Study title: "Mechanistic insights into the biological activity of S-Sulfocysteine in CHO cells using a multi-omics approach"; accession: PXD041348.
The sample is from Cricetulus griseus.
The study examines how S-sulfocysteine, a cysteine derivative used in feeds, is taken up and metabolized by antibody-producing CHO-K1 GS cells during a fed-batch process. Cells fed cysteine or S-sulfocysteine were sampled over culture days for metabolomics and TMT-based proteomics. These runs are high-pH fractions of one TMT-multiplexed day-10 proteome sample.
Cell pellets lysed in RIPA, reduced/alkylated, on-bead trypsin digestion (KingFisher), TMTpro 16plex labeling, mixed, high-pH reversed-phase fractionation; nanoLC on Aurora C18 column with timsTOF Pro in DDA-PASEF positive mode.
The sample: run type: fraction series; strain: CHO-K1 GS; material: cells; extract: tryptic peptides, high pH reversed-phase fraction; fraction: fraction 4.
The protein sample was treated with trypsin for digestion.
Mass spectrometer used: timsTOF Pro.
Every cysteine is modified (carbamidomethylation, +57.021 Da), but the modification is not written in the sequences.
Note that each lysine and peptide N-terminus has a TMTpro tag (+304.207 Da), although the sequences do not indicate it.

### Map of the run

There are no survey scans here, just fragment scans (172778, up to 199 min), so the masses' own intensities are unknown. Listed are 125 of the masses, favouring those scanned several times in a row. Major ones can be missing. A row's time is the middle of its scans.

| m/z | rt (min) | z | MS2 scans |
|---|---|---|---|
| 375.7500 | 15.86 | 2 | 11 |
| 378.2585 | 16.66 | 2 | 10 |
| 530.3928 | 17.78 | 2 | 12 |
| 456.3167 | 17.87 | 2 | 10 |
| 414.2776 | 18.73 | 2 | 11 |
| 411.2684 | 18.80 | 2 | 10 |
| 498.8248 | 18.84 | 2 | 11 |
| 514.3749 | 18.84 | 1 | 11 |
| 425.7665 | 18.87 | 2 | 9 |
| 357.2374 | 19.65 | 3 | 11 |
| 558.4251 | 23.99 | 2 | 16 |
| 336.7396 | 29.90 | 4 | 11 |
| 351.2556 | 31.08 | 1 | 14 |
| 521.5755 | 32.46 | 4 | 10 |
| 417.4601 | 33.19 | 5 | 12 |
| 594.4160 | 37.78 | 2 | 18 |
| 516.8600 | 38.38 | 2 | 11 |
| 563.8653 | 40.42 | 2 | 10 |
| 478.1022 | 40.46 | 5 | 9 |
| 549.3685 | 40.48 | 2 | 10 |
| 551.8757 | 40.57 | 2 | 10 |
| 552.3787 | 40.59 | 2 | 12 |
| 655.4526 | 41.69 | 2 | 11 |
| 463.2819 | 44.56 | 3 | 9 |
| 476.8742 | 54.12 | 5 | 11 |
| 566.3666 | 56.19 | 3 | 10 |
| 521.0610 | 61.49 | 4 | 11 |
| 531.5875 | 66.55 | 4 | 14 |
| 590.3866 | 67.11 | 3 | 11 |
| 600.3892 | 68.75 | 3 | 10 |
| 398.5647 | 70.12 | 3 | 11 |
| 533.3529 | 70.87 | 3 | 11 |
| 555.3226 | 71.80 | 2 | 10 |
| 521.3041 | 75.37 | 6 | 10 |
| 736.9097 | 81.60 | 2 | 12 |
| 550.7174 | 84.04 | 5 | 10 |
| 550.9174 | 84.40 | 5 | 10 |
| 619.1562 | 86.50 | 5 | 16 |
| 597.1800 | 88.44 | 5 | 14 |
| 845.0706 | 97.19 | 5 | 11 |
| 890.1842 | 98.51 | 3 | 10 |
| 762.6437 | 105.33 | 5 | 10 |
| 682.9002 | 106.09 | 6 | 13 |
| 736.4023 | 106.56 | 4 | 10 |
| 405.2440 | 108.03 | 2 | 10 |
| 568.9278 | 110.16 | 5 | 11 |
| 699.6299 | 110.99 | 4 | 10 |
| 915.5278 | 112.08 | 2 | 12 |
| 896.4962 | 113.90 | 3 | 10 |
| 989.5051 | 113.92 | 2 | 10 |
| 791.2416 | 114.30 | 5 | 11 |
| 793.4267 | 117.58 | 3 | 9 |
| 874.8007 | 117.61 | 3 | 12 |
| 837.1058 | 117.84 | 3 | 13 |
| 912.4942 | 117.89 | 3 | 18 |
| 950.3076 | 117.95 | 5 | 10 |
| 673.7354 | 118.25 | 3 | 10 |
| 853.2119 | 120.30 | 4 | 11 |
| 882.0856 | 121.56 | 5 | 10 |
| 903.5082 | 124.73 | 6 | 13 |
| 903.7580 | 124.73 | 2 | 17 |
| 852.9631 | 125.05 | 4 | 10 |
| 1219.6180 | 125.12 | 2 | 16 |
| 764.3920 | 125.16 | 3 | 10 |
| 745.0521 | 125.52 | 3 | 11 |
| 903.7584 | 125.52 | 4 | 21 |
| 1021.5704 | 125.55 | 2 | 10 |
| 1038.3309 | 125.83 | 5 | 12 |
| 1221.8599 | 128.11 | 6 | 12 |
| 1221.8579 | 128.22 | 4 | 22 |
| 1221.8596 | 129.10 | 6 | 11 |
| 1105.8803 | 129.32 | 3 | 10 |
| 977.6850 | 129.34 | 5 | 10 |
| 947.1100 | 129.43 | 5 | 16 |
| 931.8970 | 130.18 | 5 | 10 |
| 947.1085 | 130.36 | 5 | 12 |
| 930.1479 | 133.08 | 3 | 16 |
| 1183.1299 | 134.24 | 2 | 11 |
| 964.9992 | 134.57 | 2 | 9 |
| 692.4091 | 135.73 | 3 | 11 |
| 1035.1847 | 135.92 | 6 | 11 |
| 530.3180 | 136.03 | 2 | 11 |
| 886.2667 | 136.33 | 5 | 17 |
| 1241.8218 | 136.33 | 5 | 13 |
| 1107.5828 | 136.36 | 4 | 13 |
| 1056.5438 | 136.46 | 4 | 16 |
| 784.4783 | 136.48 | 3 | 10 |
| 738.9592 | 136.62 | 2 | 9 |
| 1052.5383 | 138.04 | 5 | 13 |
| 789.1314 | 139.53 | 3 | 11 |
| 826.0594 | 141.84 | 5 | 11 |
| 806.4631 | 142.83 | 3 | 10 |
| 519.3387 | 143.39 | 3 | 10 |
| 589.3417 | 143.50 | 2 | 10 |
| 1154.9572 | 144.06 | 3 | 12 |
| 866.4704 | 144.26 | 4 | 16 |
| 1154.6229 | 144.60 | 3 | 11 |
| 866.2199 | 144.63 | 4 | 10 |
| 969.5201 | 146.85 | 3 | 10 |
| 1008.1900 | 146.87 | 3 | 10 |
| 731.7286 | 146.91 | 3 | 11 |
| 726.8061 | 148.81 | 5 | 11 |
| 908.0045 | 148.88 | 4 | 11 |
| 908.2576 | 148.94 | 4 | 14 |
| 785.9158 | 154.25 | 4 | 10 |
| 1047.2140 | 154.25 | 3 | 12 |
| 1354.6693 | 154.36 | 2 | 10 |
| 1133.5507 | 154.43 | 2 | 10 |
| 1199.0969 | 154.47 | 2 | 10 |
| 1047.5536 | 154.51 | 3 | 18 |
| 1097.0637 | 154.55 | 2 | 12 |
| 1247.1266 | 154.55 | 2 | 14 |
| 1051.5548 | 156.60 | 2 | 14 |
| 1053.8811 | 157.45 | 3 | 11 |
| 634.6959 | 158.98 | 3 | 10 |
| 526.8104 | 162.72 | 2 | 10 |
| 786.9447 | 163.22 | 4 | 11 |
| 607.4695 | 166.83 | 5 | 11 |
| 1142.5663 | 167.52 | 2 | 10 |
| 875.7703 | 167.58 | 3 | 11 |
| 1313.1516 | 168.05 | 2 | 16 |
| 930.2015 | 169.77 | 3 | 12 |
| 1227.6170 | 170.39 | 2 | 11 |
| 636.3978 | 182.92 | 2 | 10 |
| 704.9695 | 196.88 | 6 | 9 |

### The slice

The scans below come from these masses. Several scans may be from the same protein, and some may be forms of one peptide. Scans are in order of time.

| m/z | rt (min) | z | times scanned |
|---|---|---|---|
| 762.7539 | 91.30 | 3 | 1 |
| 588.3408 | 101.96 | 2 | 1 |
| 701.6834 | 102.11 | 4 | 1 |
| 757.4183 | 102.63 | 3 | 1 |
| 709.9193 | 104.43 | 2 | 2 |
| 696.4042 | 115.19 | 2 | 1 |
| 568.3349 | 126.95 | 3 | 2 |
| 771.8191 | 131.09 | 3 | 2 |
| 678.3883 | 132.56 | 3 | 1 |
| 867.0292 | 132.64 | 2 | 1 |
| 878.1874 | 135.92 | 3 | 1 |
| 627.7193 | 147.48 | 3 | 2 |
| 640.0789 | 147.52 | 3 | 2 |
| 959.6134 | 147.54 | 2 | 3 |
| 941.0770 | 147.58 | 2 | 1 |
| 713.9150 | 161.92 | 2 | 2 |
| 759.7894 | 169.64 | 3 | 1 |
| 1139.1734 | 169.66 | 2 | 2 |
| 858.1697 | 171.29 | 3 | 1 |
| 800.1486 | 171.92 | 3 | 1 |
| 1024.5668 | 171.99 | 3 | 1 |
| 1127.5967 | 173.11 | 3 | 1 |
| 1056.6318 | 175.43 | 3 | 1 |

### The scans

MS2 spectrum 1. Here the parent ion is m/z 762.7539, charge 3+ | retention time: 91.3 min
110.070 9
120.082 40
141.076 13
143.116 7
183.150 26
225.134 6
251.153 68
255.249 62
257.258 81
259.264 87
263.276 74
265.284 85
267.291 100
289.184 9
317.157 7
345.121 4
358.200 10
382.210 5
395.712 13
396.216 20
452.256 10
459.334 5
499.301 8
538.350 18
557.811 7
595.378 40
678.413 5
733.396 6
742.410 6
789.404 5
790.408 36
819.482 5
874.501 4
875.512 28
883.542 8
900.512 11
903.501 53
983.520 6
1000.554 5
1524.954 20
Possible identities:
1. HGFSGIPITATGTM(ox)GSK (firm, 99%)
Source protein: Inosine-5'-monophosphate dehydrogenase (Impdh1, A0A9J7F4T8)
Ions assigned:
- y2, 538.350
- y3, 595.378
- y4, 742.410
- b2, 499.301
- b4, 733.396
- b5, 790.408
- b5(2+), 395.712
- b6, 903.501
- b6(2+), 452.256
- b7, 1000.554
- y3-H2O(2+), 289.184
- y4-CH4SO, 678.413
- y7-H2O, 983.520
- b4-H2O(2+), 358.200
- a6, 875.512
- imm(H), 110.070
- imm(F), 120.082

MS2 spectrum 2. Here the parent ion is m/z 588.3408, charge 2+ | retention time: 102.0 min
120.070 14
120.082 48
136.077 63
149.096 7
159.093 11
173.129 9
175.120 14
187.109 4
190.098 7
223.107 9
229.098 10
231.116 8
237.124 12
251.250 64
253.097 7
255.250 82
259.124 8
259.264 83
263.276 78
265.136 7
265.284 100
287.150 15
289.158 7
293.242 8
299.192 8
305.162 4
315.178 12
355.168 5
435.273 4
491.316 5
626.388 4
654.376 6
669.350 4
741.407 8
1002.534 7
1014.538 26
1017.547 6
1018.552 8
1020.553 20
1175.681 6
Possible identities:
1. VSYSLFR (firm, 98%)
Source protein: Very-long-chain 3-oxoacyl-CoA reductase (Hsd17b12, G3HWX8)
Ions assigned:
- y1, 175.120
- y3, 435.273
- b2, 491.316
- b3, 654.376
- b4, 741.407
- y2-NH3, 305.162
- a3, 626.388
- parent, 1175.681
- imm(F), 120.082
- imm(Y), 136.077

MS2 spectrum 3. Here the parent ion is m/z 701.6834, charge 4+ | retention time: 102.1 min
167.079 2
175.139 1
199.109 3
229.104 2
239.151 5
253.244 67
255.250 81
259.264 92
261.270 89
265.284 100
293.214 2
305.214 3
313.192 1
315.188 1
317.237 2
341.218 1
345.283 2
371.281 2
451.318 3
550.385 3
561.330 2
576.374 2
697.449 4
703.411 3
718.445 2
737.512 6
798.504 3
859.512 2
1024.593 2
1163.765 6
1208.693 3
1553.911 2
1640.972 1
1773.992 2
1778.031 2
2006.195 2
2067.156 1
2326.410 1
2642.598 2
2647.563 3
Possible identities:
1. KPTLDKPSPETFVK (good, 90%)
Source protein: Very-long-chain 3-oxoacyl-CoA reductase (Hsd17b12, G3HWX8)
Ions assigned:
- y1, 451.318
- y2, 550.385
- y3, 697.449
- y4, 798.504
- y6, 1024.593
- y9, 1640.972
- b1, 737.512
- b10, 2006.195
- intact tag, 305.214

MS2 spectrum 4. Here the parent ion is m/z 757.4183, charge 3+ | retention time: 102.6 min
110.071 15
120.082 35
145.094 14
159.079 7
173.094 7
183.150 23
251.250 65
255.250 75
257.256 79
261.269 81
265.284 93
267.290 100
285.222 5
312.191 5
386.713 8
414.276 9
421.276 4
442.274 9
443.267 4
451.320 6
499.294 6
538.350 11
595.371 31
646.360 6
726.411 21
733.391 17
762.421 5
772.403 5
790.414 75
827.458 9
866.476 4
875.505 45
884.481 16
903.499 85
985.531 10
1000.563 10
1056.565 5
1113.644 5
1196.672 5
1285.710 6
Compared with scan 1, the neutral mass is about 16.01 Da lighter. The peaks in common include that scan's b2, b4, b5, b6, y2 and y3. Moved by the same mass: scan 1's y4 to 726.411.
Possible identities:
1. HGFSGIPITATGTMGSK (firm, 99%)
Source protein: Inosine-5'-monophosphate dehydrogenase (Impdh1, A0A9J7F4T8)
Ions assigned:
- y1, 451.320
- y2, 538.350
- y3, 595.371
- y4, 726.411
- y5, 827.458
- y6, 884.481
- y7, 985.531
- y8, 1056.565
- b1, 442.274
- b2, 499.294
- b3, 646.360
- b4, 733.391
- b5, 790.414
- b6, 903.499
- b8, 1113.644
- b10, 1285.710
- y6-H2O, 866.476
- b5-H2O, 772.403
- b9-H2O, 1196.672
- a1, 414.276
- a5, 762.421
- a6, 875.505
- int(PIT), 312.191
- imm(H), 110.071
- imm(F), 120.082

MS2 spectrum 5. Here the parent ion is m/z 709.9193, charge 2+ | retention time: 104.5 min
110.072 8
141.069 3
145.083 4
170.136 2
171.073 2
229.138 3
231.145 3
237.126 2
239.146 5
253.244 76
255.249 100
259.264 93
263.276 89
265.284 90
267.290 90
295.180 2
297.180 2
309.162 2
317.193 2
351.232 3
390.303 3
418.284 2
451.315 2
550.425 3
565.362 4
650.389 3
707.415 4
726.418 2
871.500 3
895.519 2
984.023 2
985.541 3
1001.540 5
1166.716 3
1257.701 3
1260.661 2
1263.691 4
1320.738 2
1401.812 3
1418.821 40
Possible identities:
1. ITMGFNK (good, 90%)
Source protein: Very-long-chain 3-oxoacyl-CoA reductase (Hsd17b12, G3HWX8)
Ions assigned:
- y1, 451.315
- y2, 565.362
- y6, 1001.540
- b3, 650.389
- b4, 707.415
- a1, 390.303

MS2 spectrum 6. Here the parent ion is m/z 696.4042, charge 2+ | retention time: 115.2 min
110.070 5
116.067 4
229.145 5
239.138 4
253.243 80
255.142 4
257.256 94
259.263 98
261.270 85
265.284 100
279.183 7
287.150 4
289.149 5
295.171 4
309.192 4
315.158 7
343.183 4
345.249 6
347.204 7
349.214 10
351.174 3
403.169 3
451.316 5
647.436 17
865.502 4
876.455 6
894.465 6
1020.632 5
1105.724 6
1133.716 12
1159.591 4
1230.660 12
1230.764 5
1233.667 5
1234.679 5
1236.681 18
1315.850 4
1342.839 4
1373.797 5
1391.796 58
Possible identities:
1. MGSINSILPR (tentative, 55%)
Source protein: Very-long-chain 3-oxoacyl-CoA reductase (Hsd17b12, G3HWX8), if the peptide is right
Ions assigned:
- b6, 894.465
- y2-NH3, 255.142
- b6-H2O, 876.455
- parent, 1391.796

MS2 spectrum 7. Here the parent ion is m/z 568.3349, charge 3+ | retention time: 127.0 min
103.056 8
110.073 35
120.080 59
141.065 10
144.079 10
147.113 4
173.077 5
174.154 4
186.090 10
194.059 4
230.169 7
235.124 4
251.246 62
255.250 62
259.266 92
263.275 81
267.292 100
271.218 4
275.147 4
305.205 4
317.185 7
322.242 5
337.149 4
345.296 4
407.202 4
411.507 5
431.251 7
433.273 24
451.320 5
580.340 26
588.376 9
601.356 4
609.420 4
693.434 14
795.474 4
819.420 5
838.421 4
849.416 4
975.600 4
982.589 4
Possible identities:
1. QFLQFFHK (good, 95%)
Source protein: Calcium uniporter protein (A0A8C2M3L4)
Ions assigned:
- y1, 451.320
- y2, 588.376
- b1, 433.273
- b2, 580.340
- b3, 693.434
- imm(H), 110.073
- imm(F), 120.080

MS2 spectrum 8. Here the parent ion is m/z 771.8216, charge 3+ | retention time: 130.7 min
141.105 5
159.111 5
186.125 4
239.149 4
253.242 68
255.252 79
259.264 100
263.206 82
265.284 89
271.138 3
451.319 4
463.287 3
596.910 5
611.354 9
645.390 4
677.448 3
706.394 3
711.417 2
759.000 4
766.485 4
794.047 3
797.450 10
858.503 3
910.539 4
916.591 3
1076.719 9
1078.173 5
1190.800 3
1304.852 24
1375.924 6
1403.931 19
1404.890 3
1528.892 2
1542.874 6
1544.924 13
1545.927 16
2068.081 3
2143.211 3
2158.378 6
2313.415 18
Possible identities:
1. KLININVLSVCK (good, 90%)
Source protein: Very-long-chain 3-oxoacyl-CoA reductase (Hsd17b12, G3HWX8)
Ions assigned:
- y1, 451.319
- y2, 611.354
- y4, 797.450
- y5, 910.539
- b5, 1190.800
- b6, 1304.852
- b7, 1403.931
- b8(2+), 759.000
- a7, 1375.924

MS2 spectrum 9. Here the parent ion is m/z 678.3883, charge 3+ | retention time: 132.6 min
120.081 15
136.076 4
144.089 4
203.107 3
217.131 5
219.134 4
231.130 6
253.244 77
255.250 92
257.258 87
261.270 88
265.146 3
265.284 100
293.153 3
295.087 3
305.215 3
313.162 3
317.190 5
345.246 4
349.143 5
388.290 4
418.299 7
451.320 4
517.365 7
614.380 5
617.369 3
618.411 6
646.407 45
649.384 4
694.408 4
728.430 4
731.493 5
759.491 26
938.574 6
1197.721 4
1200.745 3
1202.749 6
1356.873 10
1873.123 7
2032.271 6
Possible identities:
1. IVEIPFNSTNKY (firm, 99%)
Source protein: Sodium/potassium-transporting ATPase subunit alpha (H671_1g1941, A0A061IKK9)
Ions assigned:
- y2, 614.380
- y3, 728.430
- b1, 418.299
- b2, 517.365
- b3, 646.407
- b4, 759.491
- a3, 618.411
- a4, 731.493
- imm(F), 120.081
- imm(Y), 136.076
- intact tag, 305.215

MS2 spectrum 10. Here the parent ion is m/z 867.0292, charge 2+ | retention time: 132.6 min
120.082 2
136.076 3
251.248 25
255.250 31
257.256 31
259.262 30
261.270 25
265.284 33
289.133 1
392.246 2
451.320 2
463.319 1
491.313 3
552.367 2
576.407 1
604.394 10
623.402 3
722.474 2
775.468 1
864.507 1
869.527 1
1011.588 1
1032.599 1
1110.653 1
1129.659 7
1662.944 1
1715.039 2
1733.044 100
Possible identities:
1. SVLPYFVATK (good, 90%)
Source protein: Very-long-chain 3-oxoacyl-CoA reductase (Hsd17b12, G3HWX8)
Ions assigned:
- y1, 451.320
- y2, 552.367
- y3, 623.402
- y4, 722.474
- y5, 869.527
- y6, 1032.599
- y7, 1129.659
- b1, 392.246
- b2, 491.313
- b3, 604.394
- b5, 864.507
- b6, 1011.588
- b7, 1110.653
- a2, 463.319
- a3, 576.407
- parent, 1733.044
- imm(F), 120.082
- imm(Y), 136.076

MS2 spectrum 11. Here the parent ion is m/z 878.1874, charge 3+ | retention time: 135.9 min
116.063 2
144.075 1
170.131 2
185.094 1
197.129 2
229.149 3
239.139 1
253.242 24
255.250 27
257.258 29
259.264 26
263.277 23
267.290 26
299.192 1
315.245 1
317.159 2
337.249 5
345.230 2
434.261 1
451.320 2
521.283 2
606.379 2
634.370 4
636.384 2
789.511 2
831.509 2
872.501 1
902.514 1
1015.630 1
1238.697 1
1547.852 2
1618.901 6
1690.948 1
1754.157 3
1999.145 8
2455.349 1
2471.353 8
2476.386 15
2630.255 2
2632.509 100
Possible identities:
1. ESLPVIAAPSMWTRPQIK (good, 90%)
Source protein: Golgi resident protein GCP60 (A0A8C2LIF3)
Ions assigned:
- y1, 451.320
- y4, 789.511
- y10, 1547.852
- y11, 1618.901
- y15, 1999.145
- b1, 434.261
- b2, 521.283
- b3, 634.370
- a3, 606.379
- parent-NH3(3+), 872.501
- parent, 2632.509

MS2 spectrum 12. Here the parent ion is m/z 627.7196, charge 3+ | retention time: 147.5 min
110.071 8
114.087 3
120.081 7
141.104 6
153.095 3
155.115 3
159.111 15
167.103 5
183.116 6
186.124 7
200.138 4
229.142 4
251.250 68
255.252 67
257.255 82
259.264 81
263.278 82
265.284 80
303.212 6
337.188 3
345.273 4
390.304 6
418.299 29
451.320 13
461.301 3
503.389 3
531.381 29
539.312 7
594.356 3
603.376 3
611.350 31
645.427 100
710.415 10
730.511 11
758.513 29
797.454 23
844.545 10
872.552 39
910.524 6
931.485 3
Compared with scan 8, the neutral mass is about 432.31 Da lighter. Recurring here: scan 8's y1, y2, y4 and y5. Shifted by that mass: scan 8's b6 to 872.552 (b5 here).
Possible identities:
1. LININVLSVCK (firm, 99%)
Source protein: Very-long-chain 3-oxoacyl-CoA reductase (Hsd17b12, G3HWX8)
Ions assigned:
- y1, 451.320
- y2, 611.350
- y3, 710.415
- y4, 797.454
- y5, 910.524
- b1, 418.299
- b2, 531.381
- b3, 645.427
- b4, 758.513
- b5, 872.552
- a1, 390.304
- a2, 503.389
- a4, 730.511

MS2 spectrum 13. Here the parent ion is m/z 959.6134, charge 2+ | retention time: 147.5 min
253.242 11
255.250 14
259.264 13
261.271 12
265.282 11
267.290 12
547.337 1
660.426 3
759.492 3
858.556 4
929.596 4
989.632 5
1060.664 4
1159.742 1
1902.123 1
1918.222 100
Possible identities:
1. IELVVAPAGVTLK (good, 90%)
Source protein: Inosine-5'-monophosphate dehydrogenase (Impdh1, A0A9J7F4T8)
Ions assigned:
- y7, 989.632
- y8, 1060.664
- y9, 1159.742
- b2, 547.337
- b3, 660.426
- b4, 759.492
- b5, 858.556
- b6, 929.596
- parent, 1918.222

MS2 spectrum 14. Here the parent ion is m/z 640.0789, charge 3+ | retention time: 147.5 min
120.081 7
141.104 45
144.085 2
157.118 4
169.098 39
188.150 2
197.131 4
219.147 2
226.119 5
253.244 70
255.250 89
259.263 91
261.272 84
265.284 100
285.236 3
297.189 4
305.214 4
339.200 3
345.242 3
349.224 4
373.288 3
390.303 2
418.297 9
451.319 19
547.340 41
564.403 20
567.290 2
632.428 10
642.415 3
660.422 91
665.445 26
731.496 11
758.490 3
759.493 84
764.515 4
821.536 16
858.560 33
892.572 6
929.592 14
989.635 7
The same neutral mass as scan 13, at another charge and at about the same time. The peaks in common include that scan's b2, b3, b4, b5, b6 and y7.
Possible identities:
1. IELVVAPAGVTLK (firm, 99%)
Source protein: Inosine-5'-monophosphate dehydrogenase (Impdh1, A0A9J7F4T8)
Ions assigned:
- y1, 451.319
- y2, 564.403
- y3, 665.445
- y4, 764.515
- y5, 821.536
- y6, 892.572
- y7, 989.635
- b1, 418.297
- b2, 547.340
- b3, 660.422
- b4, 759.493
- b5, 858.560
- b6, 929.592
- b3-H2O, 642.415
- a1, 390.303
- a3, 632.428
- a4, 731.496
- int(PAG), 226.119
- int(VAPA), 339.200
- intact tag, 305.214

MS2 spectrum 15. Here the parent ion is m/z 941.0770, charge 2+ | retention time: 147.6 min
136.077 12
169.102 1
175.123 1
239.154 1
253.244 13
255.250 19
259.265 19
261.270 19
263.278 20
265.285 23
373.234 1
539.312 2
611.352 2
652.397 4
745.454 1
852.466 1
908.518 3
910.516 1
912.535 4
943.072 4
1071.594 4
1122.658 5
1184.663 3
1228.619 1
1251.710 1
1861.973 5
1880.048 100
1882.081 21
Possible identities:
1. LININVLSVCK (tentative, 60%)
Source protein: Very-long-chain 3-oxoacyl-CoA reductase (Hsd17b12, G3HWX8), if the peptide is right
Ions assigned:
- y2, 611.352

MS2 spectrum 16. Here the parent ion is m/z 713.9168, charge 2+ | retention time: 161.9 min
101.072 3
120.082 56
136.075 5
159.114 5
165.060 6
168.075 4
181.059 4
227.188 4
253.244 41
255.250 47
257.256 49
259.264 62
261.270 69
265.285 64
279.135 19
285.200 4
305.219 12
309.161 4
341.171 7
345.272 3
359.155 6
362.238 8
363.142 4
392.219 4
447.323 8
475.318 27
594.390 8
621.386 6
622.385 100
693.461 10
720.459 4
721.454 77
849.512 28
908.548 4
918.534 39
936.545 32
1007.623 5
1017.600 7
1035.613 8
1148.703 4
Possible identities:
1. GIFVQSVLPY (firm, 99%)
Source protein: Very-long-chain 3-oxoacyl-CoA reductase (Hsd17b12, G3HWX8)
Ions assigned:
- y2, 279.135
- y3, 392.219
- b1, 362.238
- b2, 475.318
- b3, 622.385
- b4, 721.454
- b5, 849.512
- b6, 936.545
- b7, 1035.613
- b8, 1148.703
- b6-H2O, 918.534
- b7-H2O, 1017.600
- a2, 447.323
- a3, 594.390
- a4, 693.461
- a6, 908.548
- a7, 1007.623
- imm(Q), 101.072
- imm(F), 120.082
- imm(Y), 136.075

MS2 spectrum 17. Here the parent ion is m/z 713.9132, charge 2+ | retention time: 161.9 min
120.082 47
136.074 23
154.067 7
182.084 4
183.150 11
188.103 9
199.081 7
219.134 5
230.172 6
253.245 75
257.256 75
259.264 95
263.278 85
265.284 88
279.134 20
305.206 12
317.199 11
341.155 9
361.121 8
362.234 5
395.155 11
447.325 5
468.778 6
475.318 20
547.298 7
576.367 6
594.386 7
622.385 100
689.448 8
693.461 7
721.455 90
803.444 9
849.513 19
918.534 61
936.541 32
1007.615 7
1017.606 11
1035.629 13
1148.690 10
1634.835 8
The same precursor as scan 16 and at about the same time. The peaks in common include that scan's b2, b3, b4, b5, b6, b7, b8 and y2.
Possible identities:
1. GIFVQSVLPY (firm, 99%)
Source protein: Very-long-chain 3-oxoacyl-CoA reductase (Hsd17b12, G3HWX8)
Ions assigned:
- y1, 182.084
- y2, 279.134
- b1, 362.234
- b2, 475.318
- b3, 622.385
- b4, 721.455
- b5, 849.513
- b6, 936.541
- b7, 1035.629
- b8, 1148.690
- b6-H2O, 918.534
- b7-H2O, 1017.606
- a2, 447.325
- a3, 594.386
- a4, 693.461
- a7, 1007.615
- imm(F), 120.082
- imm(Y), 136.074

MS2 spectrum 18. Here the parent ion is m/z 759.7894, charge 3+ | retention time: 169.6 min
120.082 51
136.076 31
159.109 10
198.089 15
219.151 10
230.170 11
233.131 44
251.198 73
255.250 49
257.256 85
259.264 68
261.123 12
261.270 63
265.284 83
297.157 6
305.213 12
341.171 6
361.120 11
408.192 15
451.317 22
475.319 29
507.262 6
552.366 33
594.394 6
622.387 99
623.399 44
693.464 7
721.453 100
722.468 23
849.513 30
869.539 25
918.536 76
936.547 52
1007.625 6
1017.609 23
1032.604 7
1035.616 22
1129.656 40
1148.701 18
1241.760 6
Against scan 10, this peptide measures about 544.30 Da heavier. Recurring here: that scan's y1, y2, y3, y4, y5, y6 and y7. Moved by the same mass: scan 10's b1 to 936.547 (b6 here), b2 to 1035.616 (b7 here), b3 to 1148.701 (b8 here).
Possible identities:
1. GIFVQSVLPYFVATK (firm, 99%)
Source protein: Very-long-chain 3-oxoacyl-CoA reductase (Hsd17b12, G3HWX8)
Ions assigned:
- y1, 451.317
- y2, 552.366
- y3, 623.399
- y4, 722.468
- y5, 869.539
- y6, 1032.604
- y7, 1129.656
- b2, 475.319
- b3, 622.387
- b4, 721.453
- b5, 849.513
- b6, 936.547
- b7, 1035.616
- b8, 1148.701
- b6-H2O, 918.536
- b7-H2O, 1017.609
- a3, 594.394
- a4, 693.464
- a7, 1007.625
- int(PY), 261.123
- int(PYF), 408.192
- int(PYFV), 507.262
- imm(F), 120.082
- imm(Y), 136.076
- intact tag, 305.213

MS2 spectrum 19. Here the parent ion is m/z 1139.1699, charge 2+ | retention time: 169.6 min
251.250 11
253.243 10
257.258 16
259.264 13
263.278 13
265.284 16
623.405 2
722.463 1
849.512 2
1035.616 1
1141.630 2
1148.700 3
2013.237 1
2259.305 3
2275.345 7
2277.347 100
Same neutral mass as scan 18, at another charge and at about the same time. Shared peaks include that scan's b5, b7, b8 and y3.
Possible identities:
1. GIFVQSVLPYFVATK (good, 90%)
Source protein: Very-long-chain 3-oxoacyl-CoA reductase (Hsd17b12, G3HWX8)
Ions assigned:
- y3, 623.405
- b5, 849.512
- b7, 1035.616
- b8, 1148.700
- parent, 2277.347

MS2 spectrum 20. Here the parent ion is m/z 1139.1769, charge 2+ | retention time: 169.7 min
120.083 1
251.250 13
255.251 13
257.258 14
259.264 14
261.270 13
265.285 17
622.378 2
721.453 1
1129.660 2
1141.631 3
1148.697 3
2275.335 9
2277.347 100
The same neutral mass as scan 18, at another charge and at about the same time. The peaks in common include scan 18's b3, b4, b8 and y7.
Possible identities:
1. GIFVQSVLPYFVATK (tentative, 60%)
Source protein: Very-long-chain 3-oxoacyl-CoA reductase (Hsd17b12, G3HWX8), if the peptide is right
Ions assigned:
- y7, 1129.660
- b3, 622.378
- b4, 721.453
- b8, 1148.697
- parent, 2277.347
- imm(F), 120.083

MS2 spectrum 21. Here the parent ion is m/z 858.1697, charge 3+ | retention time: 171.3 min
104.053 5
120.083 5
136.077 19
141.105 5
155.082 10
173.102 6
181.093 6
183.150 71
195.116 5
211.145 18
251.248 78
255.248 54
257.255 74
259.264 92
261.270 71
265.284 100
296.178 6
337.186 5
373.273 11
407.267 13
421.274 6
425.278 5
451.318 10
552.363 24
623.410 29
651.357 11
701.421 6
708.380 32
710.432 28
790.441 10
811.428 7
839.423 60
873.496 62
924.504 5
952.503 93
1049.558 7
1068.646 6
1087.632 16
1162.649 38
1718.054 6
Possible identities:
1. SSATGMLPIPLLTIYSATK (firm, 99%)
Source protein: Very-long-chain 3-oxoacyl-CoA reductase (Hsd17b12, G3HWX8)
Ions assigned:
- y1, 451.318
- y2, 552.363
- y3, 623.410
- y4, 710.432
- y5, 873.496
- y7, 1087.632
- b4, 651.357
- b5, 708.380
- b6, 839.423
- b7, 952.503
- b8, 1049.558
- b9, 1162.649
- a6, 811.428
- a7, 924.504
- int(PLLTIY), 701.421
- imm(M), 104.053
- imm(Y), 136.077

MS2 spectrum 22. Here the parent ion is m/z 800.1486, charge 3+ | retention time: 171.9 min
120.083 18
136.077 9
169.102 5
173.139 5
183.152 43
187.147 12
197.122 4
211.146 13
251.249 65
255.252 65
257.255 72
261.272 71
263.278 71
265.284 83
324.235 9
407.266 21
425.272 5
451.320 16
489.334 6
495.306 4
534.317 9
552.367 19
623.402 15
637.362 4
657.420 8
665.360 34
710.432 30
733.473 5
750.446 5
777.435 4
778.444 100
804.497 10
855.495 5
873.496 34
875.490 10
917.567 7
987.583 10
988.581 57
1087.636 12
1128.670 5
Relative to scan 21, this peptide measures about 174.06 Da lighter. Shared peaks include that scan's y1, y2, y3, y4, y5 and y7. Moved by the same mass: that scan's b5 to 534.317 (b3 here), b6 to 665.360 (b4 here), b7 to 778.444 (b5 here), b8 to 875.490 (b6 here), b9 to 988.581 (b7 here).
Possible identities:
1. ATGMLPIPLLTIYSATK (firm, 99%)
Source protein: Very-long-chain 3-oxoacyl-CoA reductase (Hsd17b12, G3HWX8)
Ions assigned:
- y1, 451.320
- y2, 552.367
- y3, 623.402
- y4, 710.432
- y5, 873.496
- y7, 1087.636
- b3, 534.317
- b4, 665.360
- b5, 778.444
- b6, 875.490
- b7, 988.581
- y5-H2O, 855.495
- a4, 637.362
- a5, 750.446
- int(PLLT), 425.272
- imm(Y), 136.077

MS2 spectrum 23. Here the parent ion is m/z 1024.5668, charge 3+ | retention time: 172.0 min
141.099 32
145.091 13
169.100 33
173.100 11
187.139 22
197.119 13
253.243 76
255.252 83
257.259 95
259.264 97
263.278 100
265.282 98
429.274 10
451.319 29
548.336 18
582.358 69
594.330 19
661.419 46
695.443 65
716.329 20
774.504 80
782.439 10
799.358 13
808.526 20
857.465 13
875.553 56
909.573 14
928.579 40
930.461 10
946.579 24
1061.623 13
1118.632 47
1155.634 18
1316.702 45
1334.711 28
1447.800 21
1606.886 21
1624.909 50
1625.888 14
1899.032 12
Possible identities:
1. TAAIITADGSEIPASTLMDTLLMK (firm, 99%)
Source protein: Calcium uniporter protein (A0A8C2M3L4)
Ions assigned:
- y1, 451.319
- y2, 582.358
- y3, 695.443
- y4, 808.526
- y5, 909.573
- y7, 1155.634
- y12, 1624.909
- b3, 548.336
- b4, 661.419
- b5, 774.504
- b6, 875.553
- b7, 946.579
- b8, 1061.623
- b9, 1118.632
- b11, 1334.711
- b12, 1447.800
- y12-H2O, 1606.886
- b7-H2O, 928.579
- b11-H2O, 1316.702
- b17-H2O, 1899.032

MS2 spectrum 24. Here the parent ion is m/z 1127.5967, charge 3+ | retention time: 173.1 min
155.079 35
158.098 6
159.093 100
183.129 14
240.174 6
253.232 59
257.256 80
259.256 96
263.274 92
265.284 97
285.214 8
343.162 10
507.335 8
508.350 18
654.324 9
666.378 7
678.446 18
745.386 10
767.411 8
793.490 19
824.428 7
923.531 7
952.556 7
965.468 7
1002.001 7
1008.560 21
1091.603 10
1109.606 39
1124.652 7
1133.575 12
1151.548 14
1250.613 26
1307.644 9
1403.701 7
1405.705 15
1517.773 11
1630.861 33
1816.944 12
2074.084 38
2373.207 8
Possible identities:
1. CLGNESWVGPLLGEWAVVTGGTDGIGK (good, 90%)
Source protein: Very-long-chain 3-oxoacyl-CoA reductase (Hsd17b12, G3HWX8)
Ions assigned:
- y2, 508.350
- y4, 678.446
- y8, 1008.560
- y9, 1109.606
- b6, 965.468
- b7, 1151.548
- b8, 1250.613
- b9, 1307.644
- b11, 1517.773
- b12, 1630.861
- b14, 1816.944
- b19, 2373.207
- y9-H2O, 1091.603
- int(DGIG), 343.162
- imm(W), 159.093

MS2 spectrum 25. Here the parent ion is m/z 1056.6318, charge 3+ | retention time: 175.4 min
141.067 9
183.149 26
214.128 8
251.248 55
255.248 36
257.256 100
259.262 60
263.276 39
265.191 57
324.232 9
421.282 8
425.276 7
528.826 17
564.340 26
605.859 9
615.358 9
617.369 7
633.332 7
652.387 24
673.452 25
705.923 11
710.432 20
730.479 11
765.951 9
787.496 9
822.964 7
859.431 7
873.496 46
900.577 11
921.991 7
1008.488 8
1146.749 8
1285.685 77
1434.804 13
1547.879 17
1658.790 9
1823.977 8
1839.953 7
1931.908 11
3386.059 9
Relative to scan 21, this peptide measures about 595.39 Da heavier. The peaks in common include scan 21's y4 and y5. Moved by the same mass: that scan's b7 to 1547.879 (b13 here).
Possible identities:
1. GVIVNISSATGMLPIPLLTIYSATK (good, 90%)
Source protein: Very-long-chain 3-oxoacyl-CoA reductase (Hsd17b12, G3HWX8)
Ions assigned:
- y4, 710.432
- y5, 873.496
- y10(2+), 705.923
- b4, 673.452
- b5, 787.496
- b6, 900.577
- b13, 1547.879

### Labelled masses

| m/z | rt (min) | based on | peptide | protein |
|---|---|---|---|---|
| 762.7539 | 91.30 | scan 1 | HGFSGIPITATGTM(ox)GSK | Impdh1 |
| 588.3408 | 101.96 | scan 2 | VSYSLFR | Hsd17b12 |
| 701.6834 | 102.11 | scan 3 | KPTLDKPSPETFVK | Hsd17b12 |
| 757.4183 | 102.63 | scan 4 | HGFSGIPITATGTMGSK | Impdh1 |
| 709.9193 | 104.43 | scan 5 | ITMGFNK | Hsd17b12 |
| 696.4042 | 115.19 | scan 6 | MGSINSILPR (uncertain) | Hsd17b12, if the peptide is right |
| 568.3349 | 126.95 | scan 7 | QFLQFFHK | Calcium uniporter protein (A0A8C2M3L4) |
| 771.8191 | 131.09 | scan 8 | KLININVLSVCK | Hsd17b12 |
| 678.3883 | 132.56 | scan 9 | IVEIPFNSTNKY | Sodium/potassium-transporting ATPase subunit alpha (A0A061IKK9) |
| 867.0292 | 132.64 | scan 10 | SVLPYFVATK | Hsd17b12 |
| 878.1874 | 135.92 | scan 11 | ESLPVIAAPSMWTRPQIK | Golgi resident protein GCP60 (A0A8C2LIF3) |
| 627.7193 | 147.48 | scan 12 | LININVLSVCK | Hsd17b12 |
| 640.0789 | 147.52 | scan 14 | IELVVAPAGVTLK | Impdh1 |
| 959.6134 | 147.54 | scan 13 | IELVVAPAGVTLK | Impdh1 |
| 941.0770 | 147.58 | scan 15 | LININVLSVCK (uncertain) | Hsd17b12, if the peptide is right |
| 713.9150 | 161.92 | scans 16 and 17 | GIFVQSVLPY | Hsd17b12 |
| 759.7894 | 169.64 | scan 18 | GIFVQSVLPYFVATK | Hsd17b12 |
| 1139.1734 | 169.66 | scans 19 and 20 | GIFVQSVLPYFVATK | Hsd17b12 |
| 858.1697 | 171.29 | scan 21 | SSATGMLPIPLLTIYSATK | Hsd17b12 |
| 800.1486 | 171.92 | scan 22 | ATGMLPIPLLTIYSATK | Hsd17b12 |
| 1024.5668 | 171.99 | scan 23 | TAAIITADGSEIPASTLMDTLLMK | Calcium uniporter protein (A0A8C2M3L4) |
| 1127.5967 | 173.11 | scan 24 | CLGNESWVGPLLGEWAVVTGGTDGIGK | Hsd17b12 |
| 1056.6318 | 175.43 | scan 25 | GVIVNISSATGMLPIPLLTIYSATK | Hsd17b12 |

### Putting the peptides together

- Scans 1, 4, 13 and 14: 2 peptides of Inosine-5'-monophosphate dehydrogenase (Impdh1, A0A9J7F4T8). These scans cover residues 195-211 and 241-253 of its 572 residues.
- Scans 2, 3, 5, 8, 10, 12, 16, 17, 18, 19, 21, 22, 24 and 25: 12 peptides of Very-long-chain 3-oxoacyl-CoA reductase (Hsd17b12, G3HWX8). These scans cover residues 26-32, 38-64, 156-167, 182-206, 224-238, 244-257 and 293-299 of its 312 residues. Scans 6, 15 and 20 may belong here too.
- Scans 7 and 23: 2 peptides of Calcium uniporter protein (A0A8C2M3L4). These scans cover residues 111-134 and 285-292 of its 337 residues.